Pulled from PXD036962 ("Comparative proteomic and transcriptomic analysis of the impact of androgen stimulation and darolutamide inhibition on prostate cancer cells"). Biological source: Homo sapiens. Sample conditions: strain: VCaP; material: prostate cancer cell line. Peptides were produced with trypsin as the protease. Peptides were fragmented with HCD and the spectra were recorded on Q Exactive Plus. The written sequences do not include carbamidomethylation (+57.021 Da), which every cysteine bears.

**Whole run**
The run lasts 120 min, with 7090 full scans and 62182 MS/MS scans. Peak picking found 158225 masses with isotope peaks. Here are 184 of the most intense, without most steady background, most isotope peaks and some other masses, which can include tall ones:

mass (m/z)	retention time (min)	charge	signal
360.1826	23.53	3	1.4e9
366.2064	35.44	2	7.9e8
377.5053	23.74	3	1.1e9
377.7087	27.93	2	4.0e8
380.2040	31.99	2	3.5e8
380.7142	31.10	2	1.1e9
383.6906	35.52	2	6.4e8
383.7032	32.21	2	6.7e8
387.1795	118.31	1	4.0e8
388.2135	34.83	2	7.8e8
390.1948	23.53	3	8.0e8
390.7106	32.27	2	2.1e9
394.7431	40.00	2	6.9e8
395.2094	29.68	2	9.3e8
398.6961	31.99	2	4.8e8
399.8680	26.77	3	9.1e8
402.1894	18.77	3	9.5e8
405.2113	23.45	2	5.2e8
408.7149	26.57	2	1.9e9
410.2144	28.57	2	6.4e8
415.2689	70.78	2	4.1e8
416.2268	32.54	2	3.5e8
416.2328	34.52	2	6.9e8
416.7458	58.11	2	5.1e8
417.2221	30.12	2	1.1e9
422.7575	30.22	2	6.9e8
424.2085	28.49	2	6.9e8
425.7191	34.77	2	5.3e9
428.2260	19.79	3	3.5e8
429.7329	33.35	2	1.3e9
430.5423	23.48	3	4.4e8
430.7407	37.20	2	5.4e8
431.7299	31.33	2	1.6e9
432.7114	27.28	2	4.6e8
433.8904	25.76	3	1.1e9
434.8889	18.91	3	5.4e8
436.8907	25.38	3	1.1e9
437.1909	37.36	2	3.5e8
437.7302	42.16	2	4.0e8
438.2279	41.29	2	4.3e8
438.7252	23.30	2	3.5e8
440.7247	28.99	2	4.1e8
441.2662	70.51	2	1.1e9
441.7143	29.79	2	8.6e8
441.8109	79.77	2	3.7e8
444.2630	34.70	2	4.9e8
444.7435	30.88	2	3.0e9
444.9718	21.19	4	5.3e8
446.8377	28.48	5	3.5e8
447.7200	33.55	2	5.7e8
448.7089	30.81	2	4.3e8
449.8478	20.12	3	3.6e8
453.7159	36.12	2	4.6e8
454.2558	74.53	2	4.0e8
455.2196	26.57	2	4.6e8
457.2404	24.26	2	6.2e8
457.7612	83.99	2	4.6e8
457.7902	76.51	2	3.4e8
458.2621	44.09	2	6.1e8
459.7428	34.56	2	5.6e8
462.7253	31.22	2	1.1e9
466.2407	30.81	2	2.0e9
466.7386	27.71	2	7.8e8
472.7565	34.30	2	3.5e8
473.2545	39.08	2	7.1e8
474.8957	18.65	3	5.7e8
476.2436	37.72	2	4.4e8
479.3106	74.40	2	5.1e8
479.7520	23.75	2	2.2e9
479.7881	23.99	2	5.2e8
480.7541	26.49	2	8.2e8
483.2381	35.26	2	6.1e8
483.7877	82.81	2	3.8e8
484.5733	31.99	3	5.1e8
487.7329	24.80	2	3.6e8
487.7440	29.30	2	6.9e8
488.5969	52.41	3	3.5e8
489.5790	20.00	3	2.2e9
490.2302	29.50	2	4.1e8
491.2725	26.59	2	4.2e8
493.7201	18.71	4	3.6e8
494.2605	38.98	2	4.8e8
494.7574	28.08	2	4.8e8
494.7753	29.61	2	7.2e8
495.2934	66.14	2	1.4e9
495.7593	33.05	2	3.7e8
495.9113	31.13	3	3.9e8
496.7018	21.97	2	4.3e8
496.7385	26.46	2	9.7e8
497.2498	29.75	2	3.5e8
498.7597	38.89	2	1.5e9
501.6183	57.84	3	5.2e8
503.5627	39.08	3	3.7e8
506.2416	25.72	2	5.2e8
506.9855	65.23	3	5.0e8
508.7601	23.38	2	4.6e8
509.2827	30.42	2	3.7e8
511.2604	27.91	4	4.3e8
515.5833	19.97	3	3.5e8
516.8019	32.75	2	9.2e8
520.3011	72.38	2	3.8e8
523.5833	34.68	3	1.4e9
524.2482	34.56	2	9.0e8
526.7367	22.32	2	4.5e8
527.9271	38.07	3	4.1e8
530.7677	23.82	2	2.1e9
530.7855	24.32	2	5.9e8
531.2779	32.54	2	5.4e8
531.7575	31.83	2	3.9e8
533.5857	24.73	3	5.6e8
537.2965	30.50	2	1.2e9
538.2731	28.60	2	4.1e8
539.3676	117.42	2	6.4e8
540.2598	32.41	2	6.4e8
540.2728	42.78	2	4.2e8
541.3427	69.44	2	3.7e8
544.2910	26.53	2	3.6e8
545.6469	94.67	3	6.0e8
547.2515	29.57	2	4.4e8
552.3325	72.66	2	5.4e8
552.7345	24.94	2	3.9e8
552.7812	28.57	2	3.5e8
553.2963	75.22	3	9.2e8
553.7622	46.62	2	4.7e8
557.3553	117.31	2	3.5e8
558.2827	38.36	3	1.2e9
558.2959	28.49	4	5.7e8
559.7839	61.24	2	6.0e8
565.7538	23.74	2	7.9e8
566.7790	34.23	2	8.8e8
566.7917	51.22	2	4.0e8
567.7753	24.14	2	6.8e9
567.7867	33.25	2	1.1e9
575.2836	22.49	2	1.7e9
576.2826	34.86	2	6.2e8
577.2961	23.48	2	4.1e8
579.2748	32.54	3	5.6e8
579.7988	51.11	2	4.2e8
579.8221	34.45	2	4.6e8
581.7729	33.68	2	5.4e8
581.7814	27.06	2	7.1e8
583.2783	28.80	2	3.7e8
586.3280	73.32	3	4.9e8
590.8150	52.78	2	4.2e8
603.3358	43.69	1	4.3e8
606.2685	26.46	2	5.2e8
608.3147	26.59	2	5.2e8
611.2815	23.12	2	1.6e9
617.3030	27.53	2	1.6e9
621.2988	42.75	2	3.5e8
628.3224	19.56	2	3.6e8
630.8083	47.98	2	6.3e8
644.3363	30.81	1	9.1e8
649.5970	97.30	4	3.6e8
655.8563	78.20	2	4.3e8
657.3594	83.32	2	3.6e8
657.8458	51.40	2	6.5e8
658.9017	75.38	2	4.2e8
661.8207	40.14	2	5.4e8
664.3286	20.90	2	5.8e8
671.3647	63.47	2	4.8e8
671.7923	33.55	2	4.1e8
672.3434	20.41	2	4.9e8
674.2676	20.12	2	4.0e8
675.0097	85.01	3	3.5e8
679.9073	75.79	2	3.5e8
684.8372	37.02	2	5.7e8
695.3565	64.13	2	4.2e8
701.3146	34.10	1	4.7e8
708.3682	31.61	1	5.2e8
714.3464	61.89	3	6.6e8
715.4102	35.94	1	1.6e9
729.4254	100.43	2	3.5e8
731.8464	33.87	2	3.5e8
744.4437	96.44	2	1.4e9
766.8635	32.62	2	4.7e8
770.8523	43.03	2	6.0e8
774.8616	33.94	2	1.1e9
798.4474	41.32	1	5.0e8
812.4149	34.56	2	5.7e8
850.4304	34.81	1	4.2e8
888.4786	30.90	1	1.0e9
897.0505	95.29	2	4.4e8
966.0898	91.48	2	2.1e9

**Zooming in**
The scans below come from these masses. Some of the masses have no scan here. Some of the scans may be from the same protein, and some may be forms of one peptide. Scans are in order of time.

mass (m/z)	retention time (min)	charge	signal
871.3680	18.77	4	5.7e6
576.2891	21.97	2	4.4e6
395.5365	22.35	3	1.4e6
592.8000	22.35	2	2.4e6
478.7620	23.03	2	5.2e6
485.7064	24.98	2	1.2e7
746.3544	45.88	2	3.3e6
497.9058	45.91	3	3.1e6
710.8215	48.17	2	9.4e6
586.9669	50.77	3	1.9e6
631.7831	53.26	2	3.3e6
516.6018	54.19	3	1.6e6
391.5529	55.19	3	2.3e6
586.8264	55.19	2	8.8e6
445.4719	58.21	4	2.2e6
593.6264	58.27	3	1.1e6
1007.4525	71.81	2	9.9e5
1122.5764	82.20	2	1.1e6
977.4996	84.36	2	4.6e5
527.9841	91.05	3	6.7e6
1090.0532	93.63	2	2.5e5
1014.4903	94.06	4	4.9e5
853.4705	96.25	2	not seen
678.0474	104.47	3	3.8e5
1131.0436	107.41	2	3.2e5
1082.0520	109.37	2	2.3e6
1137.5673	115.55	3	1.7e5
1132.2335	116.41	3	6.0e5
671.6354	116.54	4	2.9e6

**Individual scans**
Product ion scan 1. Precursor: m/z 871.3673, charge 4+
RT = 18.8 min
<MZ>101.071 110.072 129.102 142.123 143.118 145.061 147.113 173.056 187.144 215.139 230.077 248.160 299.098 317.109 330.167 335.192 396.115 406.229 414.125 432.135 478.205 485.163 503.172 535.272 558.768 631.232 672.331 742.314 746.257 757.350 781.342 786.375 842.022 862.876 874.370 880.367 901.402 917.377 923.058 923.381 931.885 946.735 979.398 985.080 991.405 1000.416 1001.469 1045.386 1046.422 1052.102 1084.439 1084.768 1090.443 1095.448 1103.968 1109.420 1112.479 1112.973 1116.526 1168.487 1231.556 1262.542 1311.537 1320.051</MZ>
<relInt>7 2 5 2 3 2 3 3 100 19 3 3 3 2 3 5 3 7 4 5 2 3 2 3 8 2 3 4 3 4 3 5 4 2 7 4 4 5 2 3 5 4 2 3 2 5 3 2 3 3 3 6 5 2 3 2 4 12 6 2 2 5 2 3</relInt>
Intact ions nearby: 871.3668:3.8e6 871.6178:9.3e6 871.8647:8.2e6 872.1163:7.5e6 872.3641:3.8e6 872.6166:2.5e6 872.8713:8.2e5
Assigned peaks:
ion	m/z
y(1)	147.113
y(2)	248.160
y(3)	335.192
y(4)	406.229
y(5)	535.272
y(6)	672.331
y(7)	786.375
y(8)	901.402
y(10)	1116.526
y(10)++	558.768
y(11)	1231.556
y(14)++	781.342
y(16)++	874.370
y(17)++	931.885
y(18)++	1000.416
y(20)++	1112.973
y(20)+++	742.314
y(23)++	1262.542
y(23)+++	842.022
y(24)++	1320.051
y(24)+++	880.367
y(25)+++	923.058
y(26)+++	946.735
y(27)+++	985.080
y(30)+++	1052.102
b(2)	215.139
y(1)-H2O	129.102
y(17)-NH3++	923.381
y(18)-H2O++	991.405
y(20)-H2O++	1103.968
y(21)-NH3++	1168.487
y(24)-NH3++	1311.537
a(2)	187.144
internal-GS	145.061
internal-DG	173.056
internal-DN	230.077
internal-GGSD	317.109
internal-PQHN(deam)	478.205
imm(Q)	101.071
imm(H)	110.072
Shortlist:
1. TLNGGSDAQDGNQPQHN(deam)GESNEDSKDNHEASTK: near certain, 98%
From: PC4 and SFRS1-interacting protein (PSIP1, O75475)

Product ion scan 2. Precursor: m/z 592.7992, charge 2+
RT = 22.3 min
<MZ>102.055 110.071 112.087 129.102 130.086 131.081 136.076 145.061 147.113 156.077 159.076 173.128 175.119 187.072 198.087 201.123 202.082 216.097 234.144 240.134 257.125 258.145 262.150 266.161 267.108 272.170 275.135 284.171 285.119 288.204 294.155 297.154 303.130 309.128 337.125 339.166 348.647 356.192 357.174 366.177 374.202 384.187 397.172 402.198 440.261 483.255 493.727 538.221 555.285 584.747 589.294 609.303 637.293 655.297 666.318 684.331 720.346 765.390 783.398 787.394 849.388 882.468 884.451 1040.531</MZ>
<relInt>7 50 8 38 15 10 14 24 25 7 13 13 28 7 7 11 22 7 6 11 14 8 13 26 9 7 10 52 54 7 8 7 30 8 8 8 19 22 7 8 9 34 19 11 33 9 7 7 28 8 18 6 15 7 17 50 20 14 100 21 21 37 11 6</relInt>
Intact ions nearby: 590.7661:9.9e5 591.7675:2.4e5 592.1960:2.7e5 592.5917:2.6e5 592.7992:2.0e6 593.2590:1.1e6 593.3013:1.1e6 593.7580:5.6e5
Assigned peaks:
ion	m/z
y(1)	147.113
y(2)	284.171
y(4)	440.261
y(5)	555.285
y(6)	684.331
y(7)	783.398
y(8)	882.468
y(10)	1040.531
b(2)	145.061
b(3)	202.082
b(4)	303.130
b(5)	402.198
y(1)-H2O	129.102
y(1)-NH3	130.086
y(2)-H2O	266.161
y(6)-H2O	666.318
y(7)-H2O	765.390
b(4)-H2O	285.119
b(5)-H2O	384.187
b(6)-H2O	483.255
a(4)	275.135
a(5)	374.202
internal-GT-CO	131.081
internal-GT	159.076
internal-TV-CO	173.128
internal-GGT-H2O	198.087
internal-TV	201.123
internal-GGT	216.097
internal-GTV-H2O	240.134
internal-GTV	258.145
internal-GVH	294.155
imm(E)	102.055
imm(H)	110.071
Shortlist:
1. SGGTVVEN(deam)GVHK: near certain, 99%
From: Isoform 6 of PALM2-AKAP2 fusion protein (PALM2AKAP2, Q9Y2D5-8) (or a close relative)

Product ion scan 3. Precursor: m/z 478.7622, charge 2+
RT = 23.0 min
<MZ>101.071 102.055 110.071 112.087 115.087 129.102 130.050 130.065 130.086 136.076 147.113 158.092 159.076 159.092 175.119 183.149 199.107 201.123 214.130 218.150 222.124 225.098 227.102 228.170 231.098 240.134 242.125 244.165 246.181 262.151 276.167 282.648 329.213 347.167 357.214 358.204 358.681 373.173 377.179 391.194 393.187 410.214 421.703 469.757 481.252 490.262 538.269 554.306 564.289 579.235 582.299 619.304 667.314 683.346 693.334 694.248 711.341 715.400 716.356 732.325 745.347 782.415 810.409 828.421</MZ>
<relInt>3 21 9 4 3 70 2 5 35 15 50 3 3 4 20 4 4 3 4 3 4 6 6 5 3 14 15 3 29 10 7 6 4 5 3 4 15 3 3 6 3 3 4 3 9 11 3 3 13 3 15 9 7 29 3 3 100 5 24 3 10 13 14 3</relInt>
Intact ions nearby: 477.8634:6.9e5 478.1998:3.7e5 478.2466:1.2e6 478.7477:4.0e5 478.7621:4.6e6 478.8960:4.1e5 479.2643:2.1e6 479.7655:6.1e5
Assigned peaks:
ion	m/z
y(1)	147.113
y(2)	246.181
y(7)	715.400
y(7)++	358.204
b(2)	242.125
b(4)	410.214
b(5)	481.252
b(6)	582.299
b(7)	711.341
b(8)	810.409
y(1)-H2O	129.102
y(1)-NH3	130.086
y(2)-H2O	228.170
y(3)-H2O	357.214
b(2)-NH3	225.098
b(4)-NH3	393.187
b(6)-H2O	564.289
b(6)-H2O++	282.648
b(7)-H2O	693.334
b(7)-H2O++	347.167
a(2)	214.130
a(6)	554.306
a(7)	683.346
a(8)	782.415
precursor-H2O++	469.757
internal-TE	231.098
internal-PAA	240.134
internal-AATE	373.173
imm(E)	102.055
imm(R-NH3)	112.087
Shortlist:
1. (fo)-GRPAATEVK: very likely, 85%
2. other: long shot, 15%
From: PC4 and SFRS1-interacting protein (PSIP1, O75475)

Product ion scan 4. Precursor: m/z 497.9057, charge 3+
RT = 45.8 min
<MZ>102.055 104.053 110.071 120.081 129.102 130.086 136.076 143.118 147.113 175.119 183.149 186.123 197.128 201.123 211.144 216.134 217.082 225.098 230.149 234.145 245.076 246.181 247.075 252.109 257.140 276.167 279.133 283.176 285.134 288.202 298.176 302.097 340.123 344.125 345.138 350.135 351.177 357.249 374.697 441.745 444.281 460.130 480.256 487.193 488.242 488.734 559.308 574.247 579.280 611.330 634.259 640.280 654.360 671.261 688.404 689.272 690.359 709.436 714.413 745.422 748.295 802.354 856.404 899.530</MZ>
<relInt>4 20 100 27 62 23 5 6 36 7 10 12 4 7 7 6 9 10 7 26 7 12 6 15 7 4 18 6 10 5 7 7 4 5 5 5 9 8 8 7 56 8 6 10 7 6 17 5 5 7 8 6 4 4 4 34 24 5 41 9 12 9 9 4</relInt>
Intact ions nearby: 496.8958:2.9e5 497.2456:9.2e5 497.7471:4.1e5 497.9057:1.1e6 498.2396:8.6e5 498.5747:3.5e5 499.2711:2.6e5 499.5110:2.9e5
Assigned peaks:
ion	m/z
y(1)	147.113
y(2)	234.145
y(4)	444.281
y(5)	559.308
b(2)	230.149
b(5)	574.247
b(6)	689.272
b(6)++	345.138
b(7)	802.354
y(1)-H2O	129.102
y(1)-NH3	130.086
y(2)-H2O	216.134
b(6)-H2O	671.261
internal-PIS	298.176
internal-MDP	344.125
internal-NDDD	460.130
imm(M)	104.053
Shortlist:
1. TKNDDDIMDPISK: near certain, 99%
From: Serine/threonine-protein phosphatase 4 regulatory subunit 3A (PPP4R3A, Q6IN85)
Looks chimeric with: HSDFFNVK [z=2] - b(2) 225.098, y(2) 246.181, b(3) 340.123, b(4) 487.193, b(5) 634.259, y(5) 654.360

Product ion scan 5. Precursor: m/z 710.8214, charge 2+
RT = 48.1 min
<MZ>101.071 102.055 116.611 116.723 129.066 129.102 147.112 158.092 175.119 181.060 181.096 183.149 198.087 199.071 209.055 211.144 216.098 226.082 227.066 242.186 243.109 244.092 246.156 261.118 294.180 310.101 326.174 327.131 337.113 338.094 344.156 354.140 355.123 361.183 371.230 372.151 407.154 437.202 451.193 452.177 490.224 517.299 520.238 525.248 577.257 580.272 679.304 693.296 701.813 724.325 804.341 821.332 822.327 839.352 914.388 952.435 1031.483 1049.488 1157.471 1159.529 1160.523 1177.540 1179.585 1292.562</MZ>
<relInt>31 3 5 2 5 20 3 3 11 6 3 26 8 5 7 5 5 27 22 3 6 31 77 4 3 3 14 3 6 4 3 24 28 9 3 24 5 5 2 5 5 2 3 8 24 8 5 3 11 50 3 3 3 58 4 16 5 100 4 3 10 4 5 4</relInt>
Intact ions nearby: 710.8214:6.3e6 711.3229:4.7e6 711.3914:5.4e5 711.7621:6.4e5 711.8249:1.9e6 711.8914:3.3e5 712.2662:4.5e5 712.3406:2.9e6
Assigned peaks:
ion	m/z
y(1)	175.119
y(2)	246.156
y(3)	361.183
y(4)	490.224
y(5)	577.257
y(6)	724.325
y(7)	839.352
y(8)	952.435
y(9)	1049.488
y(9)++	525.248
y(10)	1177.540
y(11)	1292.562
b(2)	244.092
b(3)	372.151
y(1)-NH3	158.092
y(7)-NH3	822.327
y(9)-H2O	1031.483
y(10)-H2O	1159.529
y(10)-NH3	1160.523
y(10)-H2O++	580.272
b(2)-H2O	226.082
b(2)-NH3	227.066
b(3)-H2O	354.140
b(3)-NH3	355.123
b(4)-H2O	451.193
b(4)-NH3	452.177
b(6)-H2O	679.304
b(8)-NH3	914.388
b(10)-H2O	1157.471
a(1)	101.071
a(2)	216.098
a(3)	344.156
precursor-H2O++	701.813
internal-PI-CO	183.149
internal-PI	211.144
imm(E)	102.055
Shortlist:
1. QDQPIDFSEDAR: near certain, 99%
From: Large ribosomal subunit protein mL38 (MRPL38, Q96DV4)

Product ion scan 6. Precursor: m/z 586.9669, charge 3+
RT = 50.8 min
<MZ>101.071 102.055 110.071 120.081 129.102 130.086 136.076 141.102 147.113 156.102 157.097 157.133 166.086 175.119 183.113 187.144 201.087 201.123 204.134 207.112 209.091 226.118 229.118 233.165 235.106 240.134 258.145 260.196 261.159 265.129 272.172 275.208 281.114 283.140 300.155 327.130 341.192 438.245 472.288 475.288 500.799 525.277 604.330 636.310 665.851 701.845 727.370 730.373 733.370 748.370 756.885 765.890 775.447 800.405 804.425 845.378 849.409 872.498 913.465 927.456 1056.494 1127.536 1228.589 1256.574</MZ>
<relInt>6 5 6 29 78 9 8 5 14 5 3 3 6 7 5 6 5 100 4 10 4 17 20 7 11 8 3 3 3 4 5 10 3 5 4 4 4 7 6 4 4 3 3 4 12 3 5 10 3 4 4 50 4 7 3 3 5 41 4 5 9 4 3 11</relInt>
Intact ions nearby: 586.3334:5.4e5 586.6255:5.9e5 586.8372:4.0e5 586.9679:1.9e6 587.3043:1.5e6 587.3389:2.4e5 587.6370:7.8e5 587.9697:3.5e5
Assigned peaks:
ion	m/z
y(1)	147.113
y(2)	275.208
y(4)	475.288
y(5)	604.330
y(6)	733.370
y(11)++	665.851
y(12)++	730.373
y(13)++	765.890
b(2)	229.118
b(3)	300.155
y(1)-H2O	129.102
y(1)-NH3	130.086
y(13)-H2O++	756.885
a(2)	201.123
imm(Q)	101.071
imm(E)	102.055
Shortlist:
1. DIAELRQEAEEAEKK: near certain, 99%
From: Zinc finger protein 318 (ZNF318, Q5VUA4)

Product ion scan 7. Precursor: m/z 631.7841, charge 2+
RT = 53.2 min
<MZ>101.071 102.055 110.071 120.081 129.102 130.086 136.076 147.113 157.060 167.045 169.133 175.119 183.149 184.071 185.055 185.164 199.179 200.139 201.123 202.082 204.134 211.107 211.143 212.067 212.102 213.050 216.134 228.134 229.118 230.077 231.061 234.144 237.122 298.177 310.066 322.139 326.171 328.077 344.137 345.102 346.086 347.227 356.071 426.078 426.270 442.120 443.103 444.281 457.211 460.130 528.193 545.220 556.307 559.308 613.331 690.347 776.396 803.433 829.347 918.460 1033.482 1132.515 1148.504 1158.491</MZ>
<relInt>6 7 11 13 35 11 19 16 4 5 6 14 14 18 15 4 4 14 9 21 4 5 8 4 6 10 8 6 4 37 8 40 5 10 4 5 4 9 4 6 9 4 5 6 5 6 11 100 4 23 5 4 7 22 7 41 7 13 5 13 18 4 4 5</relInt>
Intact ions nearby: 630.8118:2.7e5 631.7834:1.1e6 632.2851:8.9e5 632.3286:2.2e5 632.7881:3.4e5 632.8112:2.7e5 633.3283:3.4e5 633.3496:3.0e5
Compared with scan 4, this peptide measures about 229.14 Da lighter. The peaks in common include scan 4's y(1), y(2), y(4) and y(5). Moved by the same mass: that scan's b(5) to 345.102 (b(3) here), b(6) to 460.130 (b(4) here).
Assigned peaks:
ion	m/z
y(1)	147.113
y(2)	234.144
y(3)	347.227
y(4)	444.281
y(5)	559.308
y(6)	690.347
y(7)	803.433
y(8)	918.460
y(9)	1033.482
y(10)	1148.504
b(2)	230.077
b(3)	345.102
b(4)	460.130
y(1)-H2O	129.102
y(1)-NH3	130.086
y(2)-H2O	216.134
y(4)-H2O	426.270
b(2)-H2O	212.067
b(2)-NH3	213.050
b(3)-NH3	328.077
b(4)-H2O	442.120
b(4)-NH3	443.103
a(2)	202.082
internal-PI-CO	183.149
internal-IS	201.123
internal-PI	211.143
internal-DI	229.118
internal-DD	231.061
internal-PIS	298.177
internal-DPI	326.171
internal-DDD	346.086
internal-IMDP	457.211
Shortlist:
1. NDDDIMDPISK: near certain, 99%
From: Serine/threonine-protein phosphatase 4 regulatory subunit 3A (PPP4R3A, Q6IN85)

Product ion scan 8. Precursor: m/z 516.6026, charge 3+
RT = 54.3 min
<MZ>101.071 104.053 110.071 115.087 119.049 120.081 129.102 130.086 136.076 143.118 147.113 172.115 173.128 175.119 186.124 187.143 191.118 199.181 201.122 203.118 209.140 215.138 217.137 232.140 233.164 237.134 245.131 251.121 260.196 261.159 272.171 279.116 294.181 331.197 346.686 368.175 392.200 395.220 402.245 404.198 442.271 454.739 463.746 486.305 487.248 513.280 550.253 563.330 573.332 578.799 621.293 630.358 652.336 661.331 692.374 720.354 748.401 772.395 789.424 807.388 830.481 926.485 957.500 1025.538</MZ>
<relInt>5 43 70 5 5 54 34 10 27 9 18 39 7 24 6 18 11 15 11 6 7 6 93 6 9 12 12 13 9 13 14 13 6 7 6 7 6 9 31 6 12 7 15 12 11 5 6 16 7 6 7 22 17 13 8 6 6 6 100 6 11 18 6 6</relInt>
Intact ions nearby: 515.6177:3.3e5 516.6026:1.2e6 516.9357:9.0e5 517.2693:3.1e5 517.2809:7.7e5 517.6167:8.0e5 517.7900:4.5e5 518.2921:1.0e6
Assigned peaks:
ion	m/z
y(1)	147.113
y(4)	563.330
y(5)	692.374
y(5)++	346.686
y(6)	789.424
y(6)++	395.220
y(7)	926.485
y(7)++	463.746
y(8)++	513.280
y(9)++	578.799
y(10)++	652.336
b(2)	245.131
b(3)	392.200
y(1)-H2O	129.102
y(1)-NH3	130.086
y(6)-NH3	772.395
y(7)-H2O++	454.739
a(2)	217.137
internal-VH-CO	209.140
internal-LF-CO	233.164
internal-VH	237.134
internal-FM-CO	251.121
internal-LF	261.159
internal-FM	279.116
internal-MVH	368.175
imm(M)	104.053
imm(H)	110.071
imm(F)	120.081
imm(Y)	136.076
Shortlist:
1. MLFMVHPEYRPK: near certain, 99%
From: Casein kinase II subunit beta (CSNK2B, P67870)

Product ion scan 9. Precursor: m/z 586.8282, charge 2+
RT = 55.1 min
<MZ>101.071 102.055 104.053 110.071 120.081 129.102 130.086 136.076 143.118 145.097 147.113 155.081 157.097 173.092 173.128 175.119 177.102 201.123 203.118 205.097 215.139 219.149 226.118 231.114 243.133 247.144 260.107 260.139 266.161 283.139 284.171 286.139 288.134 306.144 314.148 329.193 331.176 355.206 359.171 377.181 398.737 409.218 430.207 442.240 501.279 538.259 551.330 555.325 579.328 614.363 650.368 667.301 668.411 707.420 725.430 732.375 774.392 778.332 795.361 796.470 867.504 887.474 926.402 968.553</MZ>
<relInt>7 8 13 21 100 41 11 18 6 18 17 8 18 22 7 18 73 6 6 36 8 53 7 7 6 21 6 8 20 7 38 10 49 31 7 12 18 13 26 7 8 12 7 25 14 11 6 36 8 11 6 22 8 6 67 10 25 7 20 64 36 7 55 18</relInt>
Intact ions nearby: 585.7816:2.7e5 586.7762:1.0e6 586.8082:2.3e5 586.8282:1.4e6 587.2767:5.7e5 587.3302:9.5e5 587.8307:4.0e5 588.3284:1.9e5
Assigned peaks:
ion	m/z
y(1)	147.113
y(2)	284.171
y(3)	355.206
y(4)	442.240
y(5)	555.325
y(6)	668.411
y(7)	725.430
y(8)	796.470
y(8)++	398.737
y(9)	867.504
y(10)	968.553
b(2)	205.097
b(3)	306.144
b(4)	377.181
y(1)-H2O	129.102
y(1)-NH3	130.086
y(2)-H2O	266.161
y(7)-H2O	707.420
b(3)-H2O	288.134
b(4)-H2O	359.171
b(5)-H2O	430.207
a(2)	177.102
internal-TA-CO	145.097
internal-TA-H2O	155.081
internal-TA	173.092
internal-LS-CO	173.128
internal-LS	201.123
imm(H)	110.071
imm(F)	120.081
Shortlist:
1. GFTAAGILSAHK: near certain, 99%
From: Pyrroline-5-carboxylate reductase 2 (PYCR2, Q96C36)
Looks chimeric with: FVMQEEFSR [z=2] - y(1) 175.119, b(2) 247.144, y(3) 409.218, y(4) 538.259, y(5) 667.301, y(6) 795.361, y(7) 926.402

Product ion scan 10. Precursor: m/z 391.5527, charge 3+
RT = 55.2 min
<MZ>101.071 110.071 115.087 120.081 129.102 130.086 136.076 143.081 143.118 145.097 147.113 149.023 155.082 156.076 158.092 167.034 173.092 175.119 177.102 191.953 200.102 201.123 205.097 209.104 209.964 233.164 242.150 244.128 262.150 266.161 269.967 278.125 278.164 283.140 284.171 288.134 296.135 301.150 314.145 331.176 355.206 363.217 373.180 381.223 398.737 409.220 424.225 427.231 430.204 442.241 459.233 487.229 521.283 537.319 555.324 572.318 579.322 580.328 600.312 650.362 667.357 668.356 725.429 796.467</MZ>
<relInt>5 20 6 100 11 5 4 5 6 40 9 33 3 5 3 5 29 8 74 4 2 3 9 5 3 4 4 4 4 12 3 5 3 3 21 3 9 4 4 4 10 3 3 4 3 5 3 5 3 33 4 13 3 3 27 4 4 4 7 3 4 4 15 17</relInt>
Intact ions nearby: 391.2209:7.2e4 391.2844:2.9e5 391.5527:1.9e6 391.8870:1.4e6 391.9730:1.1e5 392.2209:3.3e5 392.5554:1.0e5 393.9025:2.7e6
Same neutral mass as scan 9, at another charge and at about the same time. Shared peaks include scan 9's y(1), y(2), y(3), y(4), y(5), y(7), y(8) and y(8)++.
Assigned peaks:
ion	m/z
y(1)	147.113
y(2)	284.171
y(3)	355.206
y(4)	442.241
y(5)	555.324
y(5)++	278.164
y(7)	725.429
y(7)++	363.217
y(8)	796.467
y(8)++	398.737
b(2)	205.097
y(1)-H2O	129.102
y(1)-NH3	130.086
y(2)-H2O	266.161
y(4)-H2O	424.225
b(3)-H2O	288.134
b(5)-H2O	430.204
b(6)-H2O	487.229
b(7)-H2O	600.312
a(2)	177.102
internal-AA-CO	115.087
internal-AA	143.081
internal-TA-CO	145.097
internal-TA-H2O	155.082
internal-TA	173.092
internal-AAG	200.102
internal-LS	201.123
internal-AH	209.104
internal-AGI	242.150
internal-TAA	244.128
internal-SAH-H2O	278.125
internal-SAH	296.135
internal-TAAG	301.150
internal-LSAH	409.220
imm(H)	110.071
imm(F)	120.081
Shortlist:
1. GFTAAGILSAHK: near certain, 99%
From: Pyrroline-5-carboxylate reductase 2 (PYCR2, Q96C36)

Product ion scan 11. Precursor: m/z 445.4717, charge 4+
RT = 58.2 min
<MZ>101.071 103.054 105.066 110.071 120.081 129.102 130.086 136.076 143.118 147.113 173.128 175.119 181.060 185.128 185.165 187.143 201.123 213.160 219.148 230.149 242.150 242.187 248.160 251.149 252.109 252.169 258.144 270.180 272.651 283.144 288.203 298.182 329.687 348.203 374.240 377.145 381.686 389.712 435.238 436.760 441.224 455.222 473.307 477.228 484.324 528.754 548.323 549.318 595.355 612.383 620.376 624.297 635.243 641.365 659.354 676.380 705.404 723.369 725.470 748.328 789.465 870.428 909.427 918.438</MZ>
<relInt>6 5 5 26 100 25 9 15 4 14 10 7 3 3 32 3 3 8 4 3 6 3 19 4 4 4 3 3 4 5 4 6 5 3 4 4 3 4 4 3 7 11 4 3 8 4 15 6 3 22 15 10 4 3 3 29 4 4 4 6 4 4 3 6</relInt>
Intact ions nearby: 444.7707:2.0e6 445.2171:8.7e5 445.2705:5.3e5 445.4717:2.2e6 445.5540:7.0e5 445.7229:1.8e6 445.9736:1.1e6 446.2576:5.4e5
Assigned peaks:
ion	m/z
y(1)	147.113
y(2)	248.160
y(4)	477.228
y(5)	624.297
y(6)	723.369
y(7)	870.428
b(7)	909.427
b(7)++	455.222
b(8)++	528.754
y(1)-H2O	129.102
y(1)-NH3	130.086
y(2)-H2O	230.149
a(2)	283.144
internal-LH	251.149
internal-NH	252.109
internal-HPL	348.203
internal-FND	377.145
imm(H)	110.071
imm(F)	120.081
imm(Y)	136.076
Shortlist:
1. FYNHPLHFVFNDTK: very likely, 90%
From: Metal transporter CNNM3 (CNNM3, Q8NE01) (or a close relative)

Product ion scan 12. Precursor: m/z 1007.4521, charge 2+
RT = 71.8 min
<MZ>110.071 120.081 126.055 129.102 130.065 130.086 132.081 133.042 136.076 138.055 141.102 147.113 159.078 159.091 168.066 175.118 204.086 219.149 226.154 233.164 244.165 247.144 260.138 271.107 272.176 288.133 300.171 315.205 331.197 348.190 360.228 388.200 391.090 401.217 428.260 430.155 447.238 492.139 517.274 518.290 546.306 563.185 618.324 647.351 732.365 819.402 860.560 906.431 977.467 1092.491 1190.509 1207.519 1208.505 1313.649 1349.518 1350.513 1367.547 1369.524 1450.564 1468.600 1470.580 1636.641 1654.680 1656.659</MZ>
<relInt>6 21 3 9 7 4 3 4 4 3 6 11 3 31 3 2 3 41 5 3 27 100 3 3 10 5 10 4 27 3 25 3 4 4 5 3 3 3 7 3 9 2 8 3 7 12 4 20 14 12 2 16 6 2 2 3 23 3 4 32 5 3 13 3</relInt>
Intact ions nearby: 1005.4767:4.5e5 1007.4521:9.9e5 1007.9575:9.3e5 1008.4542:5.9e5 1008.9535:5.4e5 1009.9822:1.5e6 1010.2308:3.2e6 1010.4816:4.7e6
Assigned peaks:
ion	m/z
y(1)	147.113
y(2)	244.165
y(3)	331.197
y(4)	517.274
y(5)	618.324
y(6)	732.365
y(7)	819.402
y(8)	906.431
y(9)	977.467
y(10)	1092.491
y(11)	1207.519
y(12)	1367.547
y(13)	1468.600
y(14)	1654.680
b(2)	247.144
b(3)	360.228
b(4)	546.306
b(5)	647.351
y(1)-H2O	129.102
y(1)-NH3	130.086
y(2)-H2O	226.154
a(2)	219.149
internal-AS	159.078
internal-WT-CO	260.138
internal-IW-CO	272.176
internal-WT	288.133
internal-IW	300.171
internal-CDD	391.090
internal-IWT	401.217
internal-FIW	447.238
internal-TCDD	492.139
imm(F)	120.081
imm(C(cam))	133.042
imm(W)	159.091
Shortlist:
1. VFIWTCDDASSNTWSPK: near certain, 99%
From: Protein SEC13 homolog (SEC13, P55735)

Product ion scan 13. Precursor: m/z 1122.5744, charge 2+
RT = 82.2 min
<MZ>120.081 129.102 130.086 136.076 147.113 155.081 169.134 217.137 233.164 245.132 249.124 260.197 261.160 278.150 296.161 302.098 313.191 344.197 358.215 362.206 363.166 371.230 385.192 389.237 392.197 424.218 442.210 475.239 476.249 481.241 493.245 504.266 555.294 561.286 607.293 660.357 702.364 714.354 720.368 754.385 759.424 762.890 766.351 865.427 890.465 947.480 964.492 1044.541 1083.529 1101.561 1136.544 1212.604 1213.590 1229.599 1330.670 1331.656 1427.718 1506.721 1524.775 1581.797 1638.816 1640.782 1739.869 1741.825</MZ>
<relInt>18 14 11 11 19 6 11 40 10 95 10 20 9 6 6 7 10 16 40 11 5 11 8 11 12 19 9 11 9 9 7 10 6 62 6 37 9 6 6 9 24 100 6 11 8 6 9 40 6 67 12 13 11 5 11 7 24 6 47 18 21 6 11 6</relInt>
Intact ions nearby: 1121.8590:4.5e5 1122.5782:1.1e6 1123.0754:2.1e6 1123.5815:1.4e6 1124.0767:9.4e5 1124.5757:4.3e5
Assigned peaks:
ion	m/z
y(1)	147.113
y(2)	260.197
y(3)	389.237
y(4)	504.266
y(5)	561.286
y(6)	660.357
y(7)	759.424
y(8)	890.465
y(9)	947.480
y(10)	1044.541
y(11)	1101.561
y(13)	1330.670
y(14)	1427.718
y(15)	1524.775
y(15)++	762.890
y(16)	1581.797
y(17)	1638.816
y(18)	1739.869
b(2)	245.132
b(3)	358.215
b(7)	720.368
y(1)-H2O	129.102
y(1)-NH3	130.086
y(3)-H2O	371.230
b(7)-H2O	702.364
a(2)	217.137
internal-GP	155.081
internal-LF-CO	233.164
internal-FT	249.124
internal-LF	261.160
internal-PPT-H2O	278.150
internal-PPT	296.161
internal-GDE	302.098
internal-LFT-H2O	344.197
internal-LFT	362.206
internal-FTGG	363.166
internal-PGMV	385.192
internal-MLF	392.197
internal-PPTQ	424.218
internal-PPTQG	481.241
internal-MLFT	493.245
imm(F)	120.081
Shortlist:
1. IMLFTGGPPTQGPGMVVGDELK: near certain, 99%
From: Protein transport protein Sec23B (SEC23B, Q15437)

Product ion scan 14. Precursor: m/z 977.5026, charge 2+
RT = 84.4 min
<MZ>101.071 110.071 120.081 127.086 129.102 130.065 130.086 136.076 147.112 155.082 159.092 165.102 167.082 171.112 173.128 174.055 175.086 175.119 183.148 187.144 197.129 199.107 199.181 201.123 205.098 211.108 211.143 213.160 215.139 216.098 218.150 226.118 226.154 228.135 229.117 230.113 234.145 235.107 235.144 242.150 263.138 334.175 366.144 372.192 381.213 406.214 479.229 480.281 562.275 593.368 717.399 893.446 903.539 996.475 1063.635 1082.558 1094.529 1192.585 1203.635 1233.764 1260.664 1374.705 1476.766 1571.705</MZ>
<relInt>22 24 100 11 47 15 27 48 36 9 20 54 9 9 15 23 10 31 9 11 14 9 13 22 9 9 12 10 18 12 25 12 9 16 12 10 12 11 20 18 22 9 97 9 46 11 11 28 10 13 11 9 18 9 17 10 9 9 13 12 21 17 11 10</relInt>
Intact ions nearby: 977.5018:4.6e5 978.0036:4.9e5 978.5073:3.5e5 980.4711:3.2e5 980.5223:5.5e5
Assigned peaks:
ion	m/z
y(1)	147.112
y(2)	218.150
y(3)	381.213
y(4)	480.281
y(5)	593.368
b(2)	366.144
b(3)	479.229
y(1)-H2O	129.102
y(1)-NH3	130.086
y(2)-NH3	201.123
internal-GP-CO	127.086
internal-GP	155.082
internal-IT-CO	187.144
internal-IT-H2O	197.129
internal-VL	213.160
internal-IT	215.139
internal-TN	216.098
internal-YA	235.107
internal-VY-CO	235.144
internal-VY	263.138
internal-VYA	334.175
imm(F)	120.081
imm(Y)	136.076
imm(W)	159.092
Shortlist:
1. FW(diox)ITNGPDADVLIVYAK: very likely, 90%
From: Isovaleryl-CoA dehydrogenase, mitochondrial (IVD, P26440)

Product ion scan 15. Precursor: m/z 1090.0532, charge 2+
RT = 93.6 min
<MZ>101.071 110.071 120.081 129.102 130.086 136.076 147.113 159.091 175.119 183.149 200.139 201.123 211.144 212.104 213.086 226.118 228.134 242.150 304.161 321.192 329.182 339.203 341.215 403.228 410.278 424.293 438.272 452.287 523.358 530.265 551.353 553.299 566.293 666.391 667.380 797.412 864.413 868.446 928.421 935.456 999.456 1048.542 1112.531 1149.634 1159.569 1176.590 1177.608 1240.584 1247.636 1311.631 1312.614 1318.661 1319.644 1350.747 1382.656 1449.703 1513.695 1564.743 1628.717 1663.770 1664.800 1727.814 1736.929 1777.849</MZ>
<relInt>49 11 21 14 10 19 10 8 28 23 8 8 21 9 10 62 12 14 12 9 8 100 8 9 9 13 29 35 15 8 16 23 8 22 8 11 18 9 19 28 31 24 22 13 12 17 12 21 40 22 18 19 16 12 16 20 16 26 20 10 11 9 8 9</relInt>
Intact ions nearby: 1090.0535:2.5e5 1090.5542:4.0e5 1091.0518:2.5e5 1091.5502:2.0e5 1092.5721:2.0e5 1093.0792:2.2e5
Assigned peaks:
ion	m/z
y(1)	175.119
y(2)	304.161
y(3)	403.228
y(4)	566.293
y(8)	928.421
y(9)	999.456
y(10)	1112.531
y(11)	1240.584
y(12)	1311.631
y(13)	1382.656
y(14)	1513.695
y(15)	1628.717
y(16)	1727.814
y(16)++	864.413
b(2)	211.144
b(3)	339.203
b(4)	452.287
b(5)	551.353
b(6)	666.391
b(7)	797.412
b(8)	868.446
y(9)-CH4SO	935.456
y(10)-CH4SO	1048.542
y(12)-CH4SO	1247.636
y(14)-CH4SO	1449.703
y(15)-CH4SO	1564.743
b(3)-H2O	321.192
a(2)	183.149
a(4)	424.293
a(5)	523.358
internal-PQ	226.118
internal-QL	242.150
internal-IASG	329.182
internal-QLV	341.215
internal-PQLV	438.272
internal-PQLVD	553.299
imm(Q)	101.071
imm(Y)	136.076
Shortlist:
1. LPQLVDMAAQIASGM(ox)AYVER: near certain, 99%
From: Proto-oncogene tyrosine-protein kinase Src (SRC, P12931)

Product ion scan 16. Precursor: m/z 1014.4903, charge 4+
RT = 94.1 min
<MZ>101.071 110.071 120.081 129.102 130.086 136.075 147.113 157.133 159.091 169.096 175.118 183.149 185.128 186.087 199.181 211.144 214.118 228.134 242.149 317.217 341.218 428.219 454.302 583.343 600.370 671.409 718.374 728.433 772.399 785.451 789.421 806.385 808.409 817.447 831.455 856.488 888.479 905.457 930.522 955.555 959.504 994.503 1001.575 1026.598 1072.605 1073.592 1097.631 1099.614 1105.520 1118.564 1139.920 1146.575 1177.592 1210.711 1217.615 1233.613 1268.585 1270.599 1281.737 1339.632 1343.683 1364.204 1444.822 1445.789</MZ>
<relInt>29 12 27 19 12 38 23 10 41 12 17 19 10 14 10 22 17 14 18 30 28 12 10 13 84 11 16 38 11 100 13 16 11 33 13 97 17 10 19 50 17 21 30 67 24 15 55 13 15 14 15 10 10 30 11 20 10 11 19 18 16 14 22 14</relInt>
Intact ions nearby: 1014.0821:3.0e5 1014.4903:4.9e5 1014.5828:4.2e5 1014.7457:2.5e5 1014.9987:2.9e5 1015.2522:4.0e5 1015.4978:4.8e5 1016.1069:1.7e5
Assigned peaks:
ion	m/z
y(1)	147.113
y(6)	806.385
y(7)	905.457
y(9)	1146.575
y(10)	1233.613
b(2)	214.118
b(10)	1105.520
b(11)	1268.585
b(12)	1339.632
y(1)-H2O	129.102
y(1)-NH3	130.086
imm(Q)	101.071
imm(H)	110.071
imm(F)	120.081
imm(Y)	136.075
imm(W)	159.091
Shortlist:
1. VNPSQTHNNLYAWGQETGAPILTDDVSLQVFM(ox)DHLK: very likely, 90%
From: Protein transport protein Sec23B (SEC23B, Q15437)
Looks chimeric with: LVQIEYALAAVAGGAPSVGIK [z=2] - y(3) 317.217, b(3) 341.218, b(4) 454.302, b(5) 583.343, y(6) 600.370, y(7) 671.409, y(9) 785.451, b(7) 817.447, y(10) 856.488, b(8) 930.522, y(11) 955.555, b(10) 1072.605, y(13) 1097.631, y(14) 1210.711

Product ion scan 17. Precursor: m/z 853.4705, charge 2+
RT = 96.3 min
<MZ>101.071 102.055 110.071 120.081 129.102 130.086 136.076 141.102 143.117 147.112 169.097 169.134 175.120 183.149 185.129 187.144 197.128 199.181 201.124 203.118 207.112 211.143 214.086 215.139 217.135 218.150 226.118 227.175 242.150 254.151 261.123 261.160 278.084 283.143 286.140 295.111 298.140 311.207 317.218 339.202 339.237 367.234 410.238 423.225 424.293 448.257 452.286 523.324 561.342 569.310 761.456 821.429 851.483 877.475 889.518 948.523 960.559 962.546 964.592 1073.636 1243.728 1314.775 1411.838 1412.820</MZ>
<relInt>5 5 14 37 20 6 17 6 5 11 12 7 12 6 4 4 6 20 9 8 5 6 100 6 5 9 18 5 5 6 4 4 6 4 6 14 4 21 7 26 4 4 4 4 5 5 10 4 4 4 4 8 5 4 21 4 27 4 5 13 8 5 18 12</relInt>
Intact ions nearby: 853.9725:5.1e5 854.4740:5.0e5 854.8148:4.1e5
Assigned peaks:
ion	m/z
y(1)	147.112
y(2)	218.150
y(3)	317.218
y(4)	448.257
y(5)	561.342
y(7)	761.456
y(9)	889.518
y(10)	960.559
y(11)	1073.636
y(13)	1243.728
y(14)	1314.775
y(15)	1411.838
b(2)	295.111
y(1)-H2O	129.102
y(1)-NH3	130.086
y(2)-NH3	201.124
b(6)-CH4SO	569.310
internal-PAG	226.118
internal-AGL	242.150
internal-PAGL	339.202
internal-PAGLI	452.286
internal-PAGLIA	523.324
imm(F)	120.081
Shortlist:
1. FM(ox)PAGLIAGASLLMVAK: near certain, 99%
From: Transmembrane protein 14C (TMEM14C, Q9P0S9)

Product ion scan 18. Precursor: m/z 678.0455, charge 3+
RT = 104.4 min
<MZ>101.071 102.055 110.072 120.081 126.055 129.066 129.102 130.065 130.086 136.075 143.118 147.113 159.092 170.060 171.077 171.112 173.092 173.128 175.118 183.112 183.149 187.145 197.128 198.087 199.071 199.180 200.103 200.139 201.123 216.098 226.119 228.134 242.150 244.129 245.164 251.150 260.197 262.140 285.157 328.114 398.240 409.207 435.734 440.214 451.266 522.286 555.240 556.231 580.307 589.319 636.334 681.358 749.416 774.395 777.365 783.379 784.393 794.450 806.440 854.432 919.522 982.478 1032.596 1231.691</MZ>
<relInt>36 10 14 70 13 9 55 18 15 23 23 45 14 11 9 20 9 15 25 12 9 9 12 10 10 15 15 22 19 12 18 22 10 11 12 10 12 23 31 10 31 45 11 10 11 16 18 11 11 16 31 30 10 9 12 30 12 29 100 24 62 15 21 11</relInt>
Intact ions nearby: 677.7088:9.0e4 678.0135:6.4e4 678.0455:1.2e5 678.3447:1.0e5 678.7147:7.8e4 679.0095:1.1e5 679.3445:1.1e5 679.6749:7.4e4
Assigned peaks:
ion	m/z
y(1)	147.113
y(2)	262.140
y(3)	409.207
y(4)	522.286
y(5)	636.334
y(6)	749.416
y(7)	806.440
y(8)	919.522
y(9)	1032.596
y(11)	1231.691
b(2)	216.098
y(1)-H2O	129.102
y(1)-NH3	130.086
y(2)-H2O	244.129
y(8)-H2O++	451.266
b(2)-H2O	198.087
b(2)-NH3	199.071
b(3)-NH3	328.114
b(4)-H2O	440.214
b(5)-H2O	555.240
b(5)-NH3	556.231
b(7)-NH3	783.379
b(8)-NH3	854.432
b(9)-NH3	982.478
a(1)	101.071
internal-VA-CO	143.118
internal-VA	171.112
internal-AQ	200.103
internal-IN-CO	200.139
internal-IN	228.134
internal-QI	242.150
internal-GIN	285.157
internal-LGIN	398.240
imm(E)	102.055
imm(F)	120.081
Shortlist:
1. QSELDKVAQILGINIFDK as its M+1 isotope: near certain, 99%
From: Zinc finger protein 318 (ZNF318, Q5VUA4)

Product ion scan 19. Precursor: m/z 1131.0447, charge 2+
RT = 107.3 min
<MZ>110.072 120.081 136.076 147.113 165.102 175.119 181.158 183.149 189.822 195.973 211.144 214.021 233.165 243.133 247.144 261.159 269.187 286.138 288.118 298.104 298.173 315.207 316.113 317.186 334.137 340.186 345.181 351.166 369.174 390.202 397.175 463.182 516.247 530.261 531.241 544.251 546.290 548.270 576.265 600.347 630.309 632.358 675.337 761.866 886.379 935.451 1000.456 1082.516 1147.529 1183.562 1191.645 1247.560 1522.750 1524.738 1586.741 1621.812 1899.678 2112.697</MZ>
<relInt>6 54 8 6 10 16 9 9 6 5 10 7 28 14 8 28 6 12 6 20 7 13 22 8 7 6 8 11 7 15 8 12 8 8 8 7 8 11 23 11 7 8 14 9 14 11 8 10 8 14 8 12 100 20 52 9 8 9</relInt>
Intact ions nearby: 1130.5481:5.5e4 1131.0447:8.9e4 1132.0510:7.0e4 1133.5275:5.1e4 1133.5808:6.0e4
Assigned peaks:
ion	m/z
y(1)	175.119
y(7)	886.379
y(10)	1247.560
y(13)	1586.741
b(2)	261.159
b(3)	390.202
b(5)	576.265
b(6)	675.337
y(8)-CH4SO	935.451
y(13)-CH4SO	1522.750
y(14)-CH4SO	1621.812
a(2)	233.165
a(5)	548.270
internal-GEV	286.138
internal-EGE-H2O	298.104
internal-EGE	316.113
internal-PLE	340.186
imm(F)	120.081
Shortlist:
1. FLEGEVPLETFLENFSSM(ox)R: very likely, 90%
From: Vacuolar protein sorting-associated protein 37C (VPS37C, A5D8V6)

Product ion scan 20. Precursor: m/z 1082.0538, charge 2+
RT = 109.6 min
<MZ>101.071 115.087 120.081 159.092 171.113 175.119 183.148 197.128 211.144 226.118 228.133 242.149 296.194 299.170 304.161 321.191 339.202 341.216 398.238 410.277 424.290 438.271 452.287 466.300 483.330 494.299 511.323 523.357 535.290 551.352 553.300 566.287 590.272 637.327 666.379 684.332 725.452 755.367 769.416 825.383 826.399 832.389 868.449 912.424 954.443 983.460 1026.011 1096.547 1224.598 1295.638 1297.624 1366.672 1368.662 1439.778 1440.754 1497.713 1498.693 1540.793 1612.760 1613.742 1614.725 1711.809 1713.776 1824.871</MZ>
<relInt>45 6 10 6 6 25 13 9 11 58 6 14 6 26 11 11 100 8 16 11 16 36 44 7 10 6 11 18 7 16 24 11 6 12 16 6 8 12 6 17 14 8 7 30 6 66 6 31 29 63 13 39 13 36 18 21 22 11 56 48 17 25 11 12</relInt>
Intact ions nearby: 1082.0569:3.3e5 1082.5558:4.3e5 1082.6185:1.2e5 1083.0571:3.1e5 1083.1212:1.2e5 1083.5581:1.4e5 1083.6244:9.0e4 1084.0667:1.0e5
Against scan 15, the neutral mass is about 16.00 Da lighter. Shared peaks include scan 15's b(3), b(4), b(5), b(6), b(8), y(1), y(2) and y(4). Shifted by that mass: scan 15's y(8) to 912.424, y(9) to 983.460, y(10) to 1096.547, y(11) to 1224.598, y(12) to 1295.638.
Assigned peaks:
ion	m/z
y(1)	175.119
y(2)	304.161
y(4)	566.287
y(5)	637.327
y(7)	825.383
y(8)	912.424
y(9)	983.460
y(10)	1096.547
y(11)	1224.598
y(12)	1295.638
y(13)	1366.672
y(14)	1497.713
y(15)	1612.760
y(16)	1711.809
y(17)	1824.871
b(2)	211.144
b(3)	339.202
b(4)	452.287
b(5)	551.352
b(6)	666.379
b(8)	868.449
b(3)-H2O	321.191
a(2)	183.148
a(4)	424.290
a(5)	523.357
internal-PQ	226.118
internal-QL	242.149
internal-QLV	341.216
internal-PQLV	438.271
internal-PQLVD	553.300
internal-PQLVDM	684.332
imm(Q)	101.071
Shortlist:
1. LPQLVDMAAQIASGMAYVER: near certain, 99%
From: Proto-oncogene tyrosine-protein kinase Src (SRC, P12931)

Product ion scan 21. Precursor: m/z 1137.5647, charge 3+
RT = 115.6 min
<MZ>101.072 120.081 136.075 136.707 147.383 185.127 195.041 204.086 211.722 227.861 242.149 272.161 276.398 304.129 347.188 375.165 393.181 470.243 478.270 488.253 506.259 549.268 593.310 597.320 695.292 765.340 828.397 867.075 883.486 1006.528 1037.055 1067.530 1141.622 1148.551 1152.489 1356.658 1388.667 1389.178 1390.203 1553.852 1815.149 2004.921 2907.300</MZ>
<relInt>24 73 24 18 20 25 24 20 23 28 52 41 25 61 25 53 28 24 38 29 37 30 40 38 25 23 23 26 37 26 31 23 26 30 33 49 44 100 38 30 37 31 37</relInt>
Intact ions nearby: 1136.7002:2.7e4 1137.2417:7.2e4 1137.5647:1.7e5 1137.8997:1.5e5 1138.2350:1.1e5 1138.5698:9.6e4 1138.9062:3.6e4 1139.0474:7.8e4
Assigned peaks:
ion	m/z
y(3)	347.188
y(5)	549.268
y(7)	765.340
y(10)	1152.489
y(25)++	1388.667
b(4)	393.181
b(5)	506.259
b(3)-H2O	304.129
b(4)-H2O	375.165
b(5)-H2O	488.253
internal-SAL	272.161
internal-PGTLLD	597.320
imm(Q)	101.072
imm(F)	120.081
y(25)++ 13C	1389.178
Shortlist:
1. FSSALQPGTLLDLLQVEGM(ox)KIEEESEAMAEK as its M+1 isotope: toss-up, 55%
2. other: toss-up, 45%
From: Vacuolar protein sorting-associated protein 37C (VPS37C, A5D8V6), if the peptide is right

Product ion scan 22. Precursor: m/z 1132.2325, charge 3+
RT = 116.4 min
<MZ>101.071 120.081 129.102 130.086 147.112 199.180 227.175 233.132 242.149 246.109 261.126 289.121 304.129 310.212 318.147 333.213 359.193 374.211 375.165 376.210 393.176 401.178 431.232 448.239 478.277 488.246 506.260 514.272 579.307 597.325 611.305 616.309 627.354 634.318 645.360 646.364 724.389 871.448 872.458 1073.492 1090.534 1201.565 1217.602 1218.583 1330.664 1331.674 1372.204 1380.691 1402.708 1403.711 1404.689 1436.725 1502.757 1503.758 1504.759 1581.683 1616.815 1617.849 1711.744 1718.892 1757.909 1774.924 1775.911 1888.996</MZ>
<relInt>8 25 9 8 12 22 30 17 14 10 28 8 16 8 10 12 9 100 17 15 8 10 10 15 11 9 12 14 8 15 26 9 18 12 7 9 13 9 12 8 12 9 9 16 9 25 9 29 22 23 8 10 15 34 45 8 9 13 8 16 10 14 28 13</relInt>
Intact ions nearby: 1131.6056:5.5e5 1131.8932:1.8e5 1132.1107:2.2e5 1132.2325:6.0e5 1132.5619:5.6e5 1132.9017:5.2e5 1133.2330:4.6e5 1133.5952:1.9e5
Assigned peaks:
ion	m/z
y(1)	147.112
y(25)++	1380.691
b(4)	393.176
b(5)	506.260
b(6)	634.318
y(1)-H2O	129.102
y(1)-NH3	130.086
b(3)-H2O	304.129
b(4)-H2O	375.165
b(5)-H2O	488.246
b(6)-H2O	616.309
imm(Q)	101.071
imm(F)	120.081
Shortlist:
1. FSSALQPGTLLDLLQVEGMKIEEESEAMAEK as its M+1 isotope: toss-up, 60%
2. other: toss-up, 40%
From: Vacuolar protein sorting-associated protein 37C (VPS37C, A5D8V6), if the peptide is right

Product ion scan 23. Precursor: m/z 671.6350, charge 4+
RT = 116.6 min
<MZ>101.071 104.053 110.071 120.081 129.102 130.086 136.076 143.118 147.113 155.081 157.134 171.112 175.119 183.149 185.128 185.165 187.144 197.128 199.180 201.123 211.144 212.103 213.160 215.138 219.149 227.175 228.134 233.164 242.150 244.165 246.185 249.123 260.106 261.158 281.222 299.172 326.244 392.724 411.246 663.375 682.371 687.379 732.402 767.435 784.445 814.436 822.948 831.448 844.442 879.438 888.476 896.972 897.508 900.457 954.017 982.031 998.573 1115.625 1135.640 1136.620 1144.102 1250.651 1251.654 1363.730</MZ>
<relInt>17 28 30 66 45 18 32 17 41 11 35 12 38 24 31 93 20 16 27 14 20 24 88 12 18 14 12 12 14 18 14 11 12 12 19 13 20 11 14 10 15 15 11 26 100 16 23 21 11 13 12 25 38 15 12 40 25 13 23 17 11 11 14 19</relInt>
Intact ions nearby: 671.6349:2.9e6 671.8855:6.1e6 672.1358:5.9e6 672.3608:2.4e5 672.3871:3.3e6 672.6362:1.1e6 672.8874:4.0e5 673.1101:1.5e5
Assigned peaks:
ion	m/z
y(1)	175.119
y(3)	411.246
y(6)	784.445
y(6)++	392.724
y(8)	998.573
y(9)	1135.640
y(10)	1250.651
y(11)	1363.730
y(11)++	682.371
y(13)++	767.435
y(14)++	831.448
y(15)++	896.972
y(17)++	982.031
y(20)++	1115.625
y(21)++	1144.102
b(2)	213.160
b(3)	326.244
y(14)-NH3++	822.948
y(15)-NH3++	888.476
a(2)	185.165
internal-LG-CO	143.118
internal-GP	155.081
internal-LA-CO	157.134
internal-LG	171.112
internal-PL-CO	183.149
internal-LA	185.128
internal-TI-CO	187.144
internal-TI-H2O	197.128
internal-PL	211.144
internal-GGP	212.103
internal-TI	215.138
internal-LAG	242.150
internal-MQ	260.106
internal-QAV	299.172
imm(Q)	101.071
imm(M)	104.053
imm(H)	110.071
imm(Y)	136.076
y(10) 13C	1251.654
Shortlist:
1. LVLAGGPLGLMQAVLDHTIPYLHVR: near certain, 99%
From: Isovaleryl-CoA dehydrogenase, mitochondrial (IVD, P26440)

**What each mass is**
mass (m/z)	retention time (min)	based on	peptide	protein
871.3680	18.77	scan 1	TLNGGSDAQDGNQPQHN(deam)GESNEDSKDNHEASTK	PSIP1
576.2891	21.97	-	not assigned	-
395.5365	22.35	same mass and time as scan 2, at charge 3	SGGTVVEN(deam)GVHK	PALM2AKAP2 (or a close relative)
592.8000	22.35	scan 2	SGGTVVEN(deam)GVHK	PALM2AKAP2 (or a close relative)
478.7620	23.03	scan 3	(fo)-GRPAATEVK	PSIP1
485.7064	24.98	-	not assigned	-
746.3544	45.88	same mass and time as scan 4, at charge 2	TKNDDDIMDPISK	PPP4R3A
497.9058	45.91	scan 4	TKNDDDIMDPISK	PPP4R3A
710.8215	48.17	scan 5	QDQPIDFSEDAR	MRPL38
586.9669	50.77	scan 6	DIAELRQEAEEAEKK	ZNF318
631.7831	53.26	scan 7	NDDDIMDPISK	PPP4R3A
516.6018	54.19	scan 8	MLFMVHPEYRPK	CSNK2B
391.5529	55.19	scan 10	GFTAAGILSAHK	PYCR2
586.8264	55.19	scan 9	GFTAAGILSAHK	PYCR2
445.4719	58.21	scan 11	FYNHPLHFVFNDTK	CNNM3 (or a close relative)
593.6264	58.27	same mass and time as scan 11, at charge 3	FYNHPLHFVFNDTK	CNNM3 (or a close relative)
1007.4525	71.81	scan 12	VFIWTCDDASSNTWSPK	SEC13
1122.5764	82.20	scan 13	IMLFTGGPPTQGPGMVVGDELK	SEC23B
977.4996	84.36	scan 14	FW(diox)ITNGPDADVLIVYAK	IVD
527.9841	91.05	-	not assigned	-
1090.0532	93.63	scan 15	LPQLVDMAAQIASGM(ox)AYVER	SRC
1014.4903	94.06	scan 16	VNPSQTHNNLYAWGQETGAPILTDDVSLQVFM(ox)DHLK	SEC23B
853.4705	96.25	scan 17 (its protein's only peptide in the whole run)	FM(ox)PAGLIAGASLLMVAK	TMEM14C (rests on one peptide)
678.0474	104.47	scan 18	QSELDKVAQILGINIFDK as its M+1 isotope	ZNF318
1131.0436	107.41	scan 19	FLEGEVPLETFLENFSSM(ox)R	VPS37C
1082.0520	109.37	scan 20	LPQLVDMAAQIASGMAYVER	SRC
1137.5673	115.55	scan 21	FSSALQPGTLLDLLQVEGM(ox)KIEEESEAMAEK as its M+1 isotope (uncertain)	VPS37C, if the peptide is right
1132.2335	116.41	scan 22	FSSALQPGTLLDLLQVEGMKIEEESEAMAEK as its M+1 isotope (uncertain)	VPS37C, if the peptide is right
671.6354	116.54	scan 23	LVLAGGPLGLMQAVLDHTIPYLHVR	IVD

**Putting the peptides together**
- Scans 1 and 3: 2 peptides of PC4 and SFRS1-interacting protein (PSIP1, O75475). These scans cover residues 181-189 and 477-509 of its 530 residues.
- Scans 4 and 7: 2 peptides of Serine/threonine-protein phosphatase 4 regulatory subunit 3A (PPP4R3A, Q6IN85). These scans cover residues 703-715 of its 833 residues.
- Scans 6 and 18: 2 peptides of Zinc finger protein 318 (ZNF318, Q5VUA4). These scans cover residues 955-987 of its 2279 residues.
- Scans 13 and 16: 2 peptides of Protein transport protein Sec23B (SEC23B, Q15437). These scans cover residues 288-309 and 724-759 of its 767 residues.
- Scans 14 and 23: 2 peptides of Isovaleryl-CoA dehydrogenase, mitochondrial (IVD, P26440). These scans cover residues 197-213 and 288-312 of its 426 residues.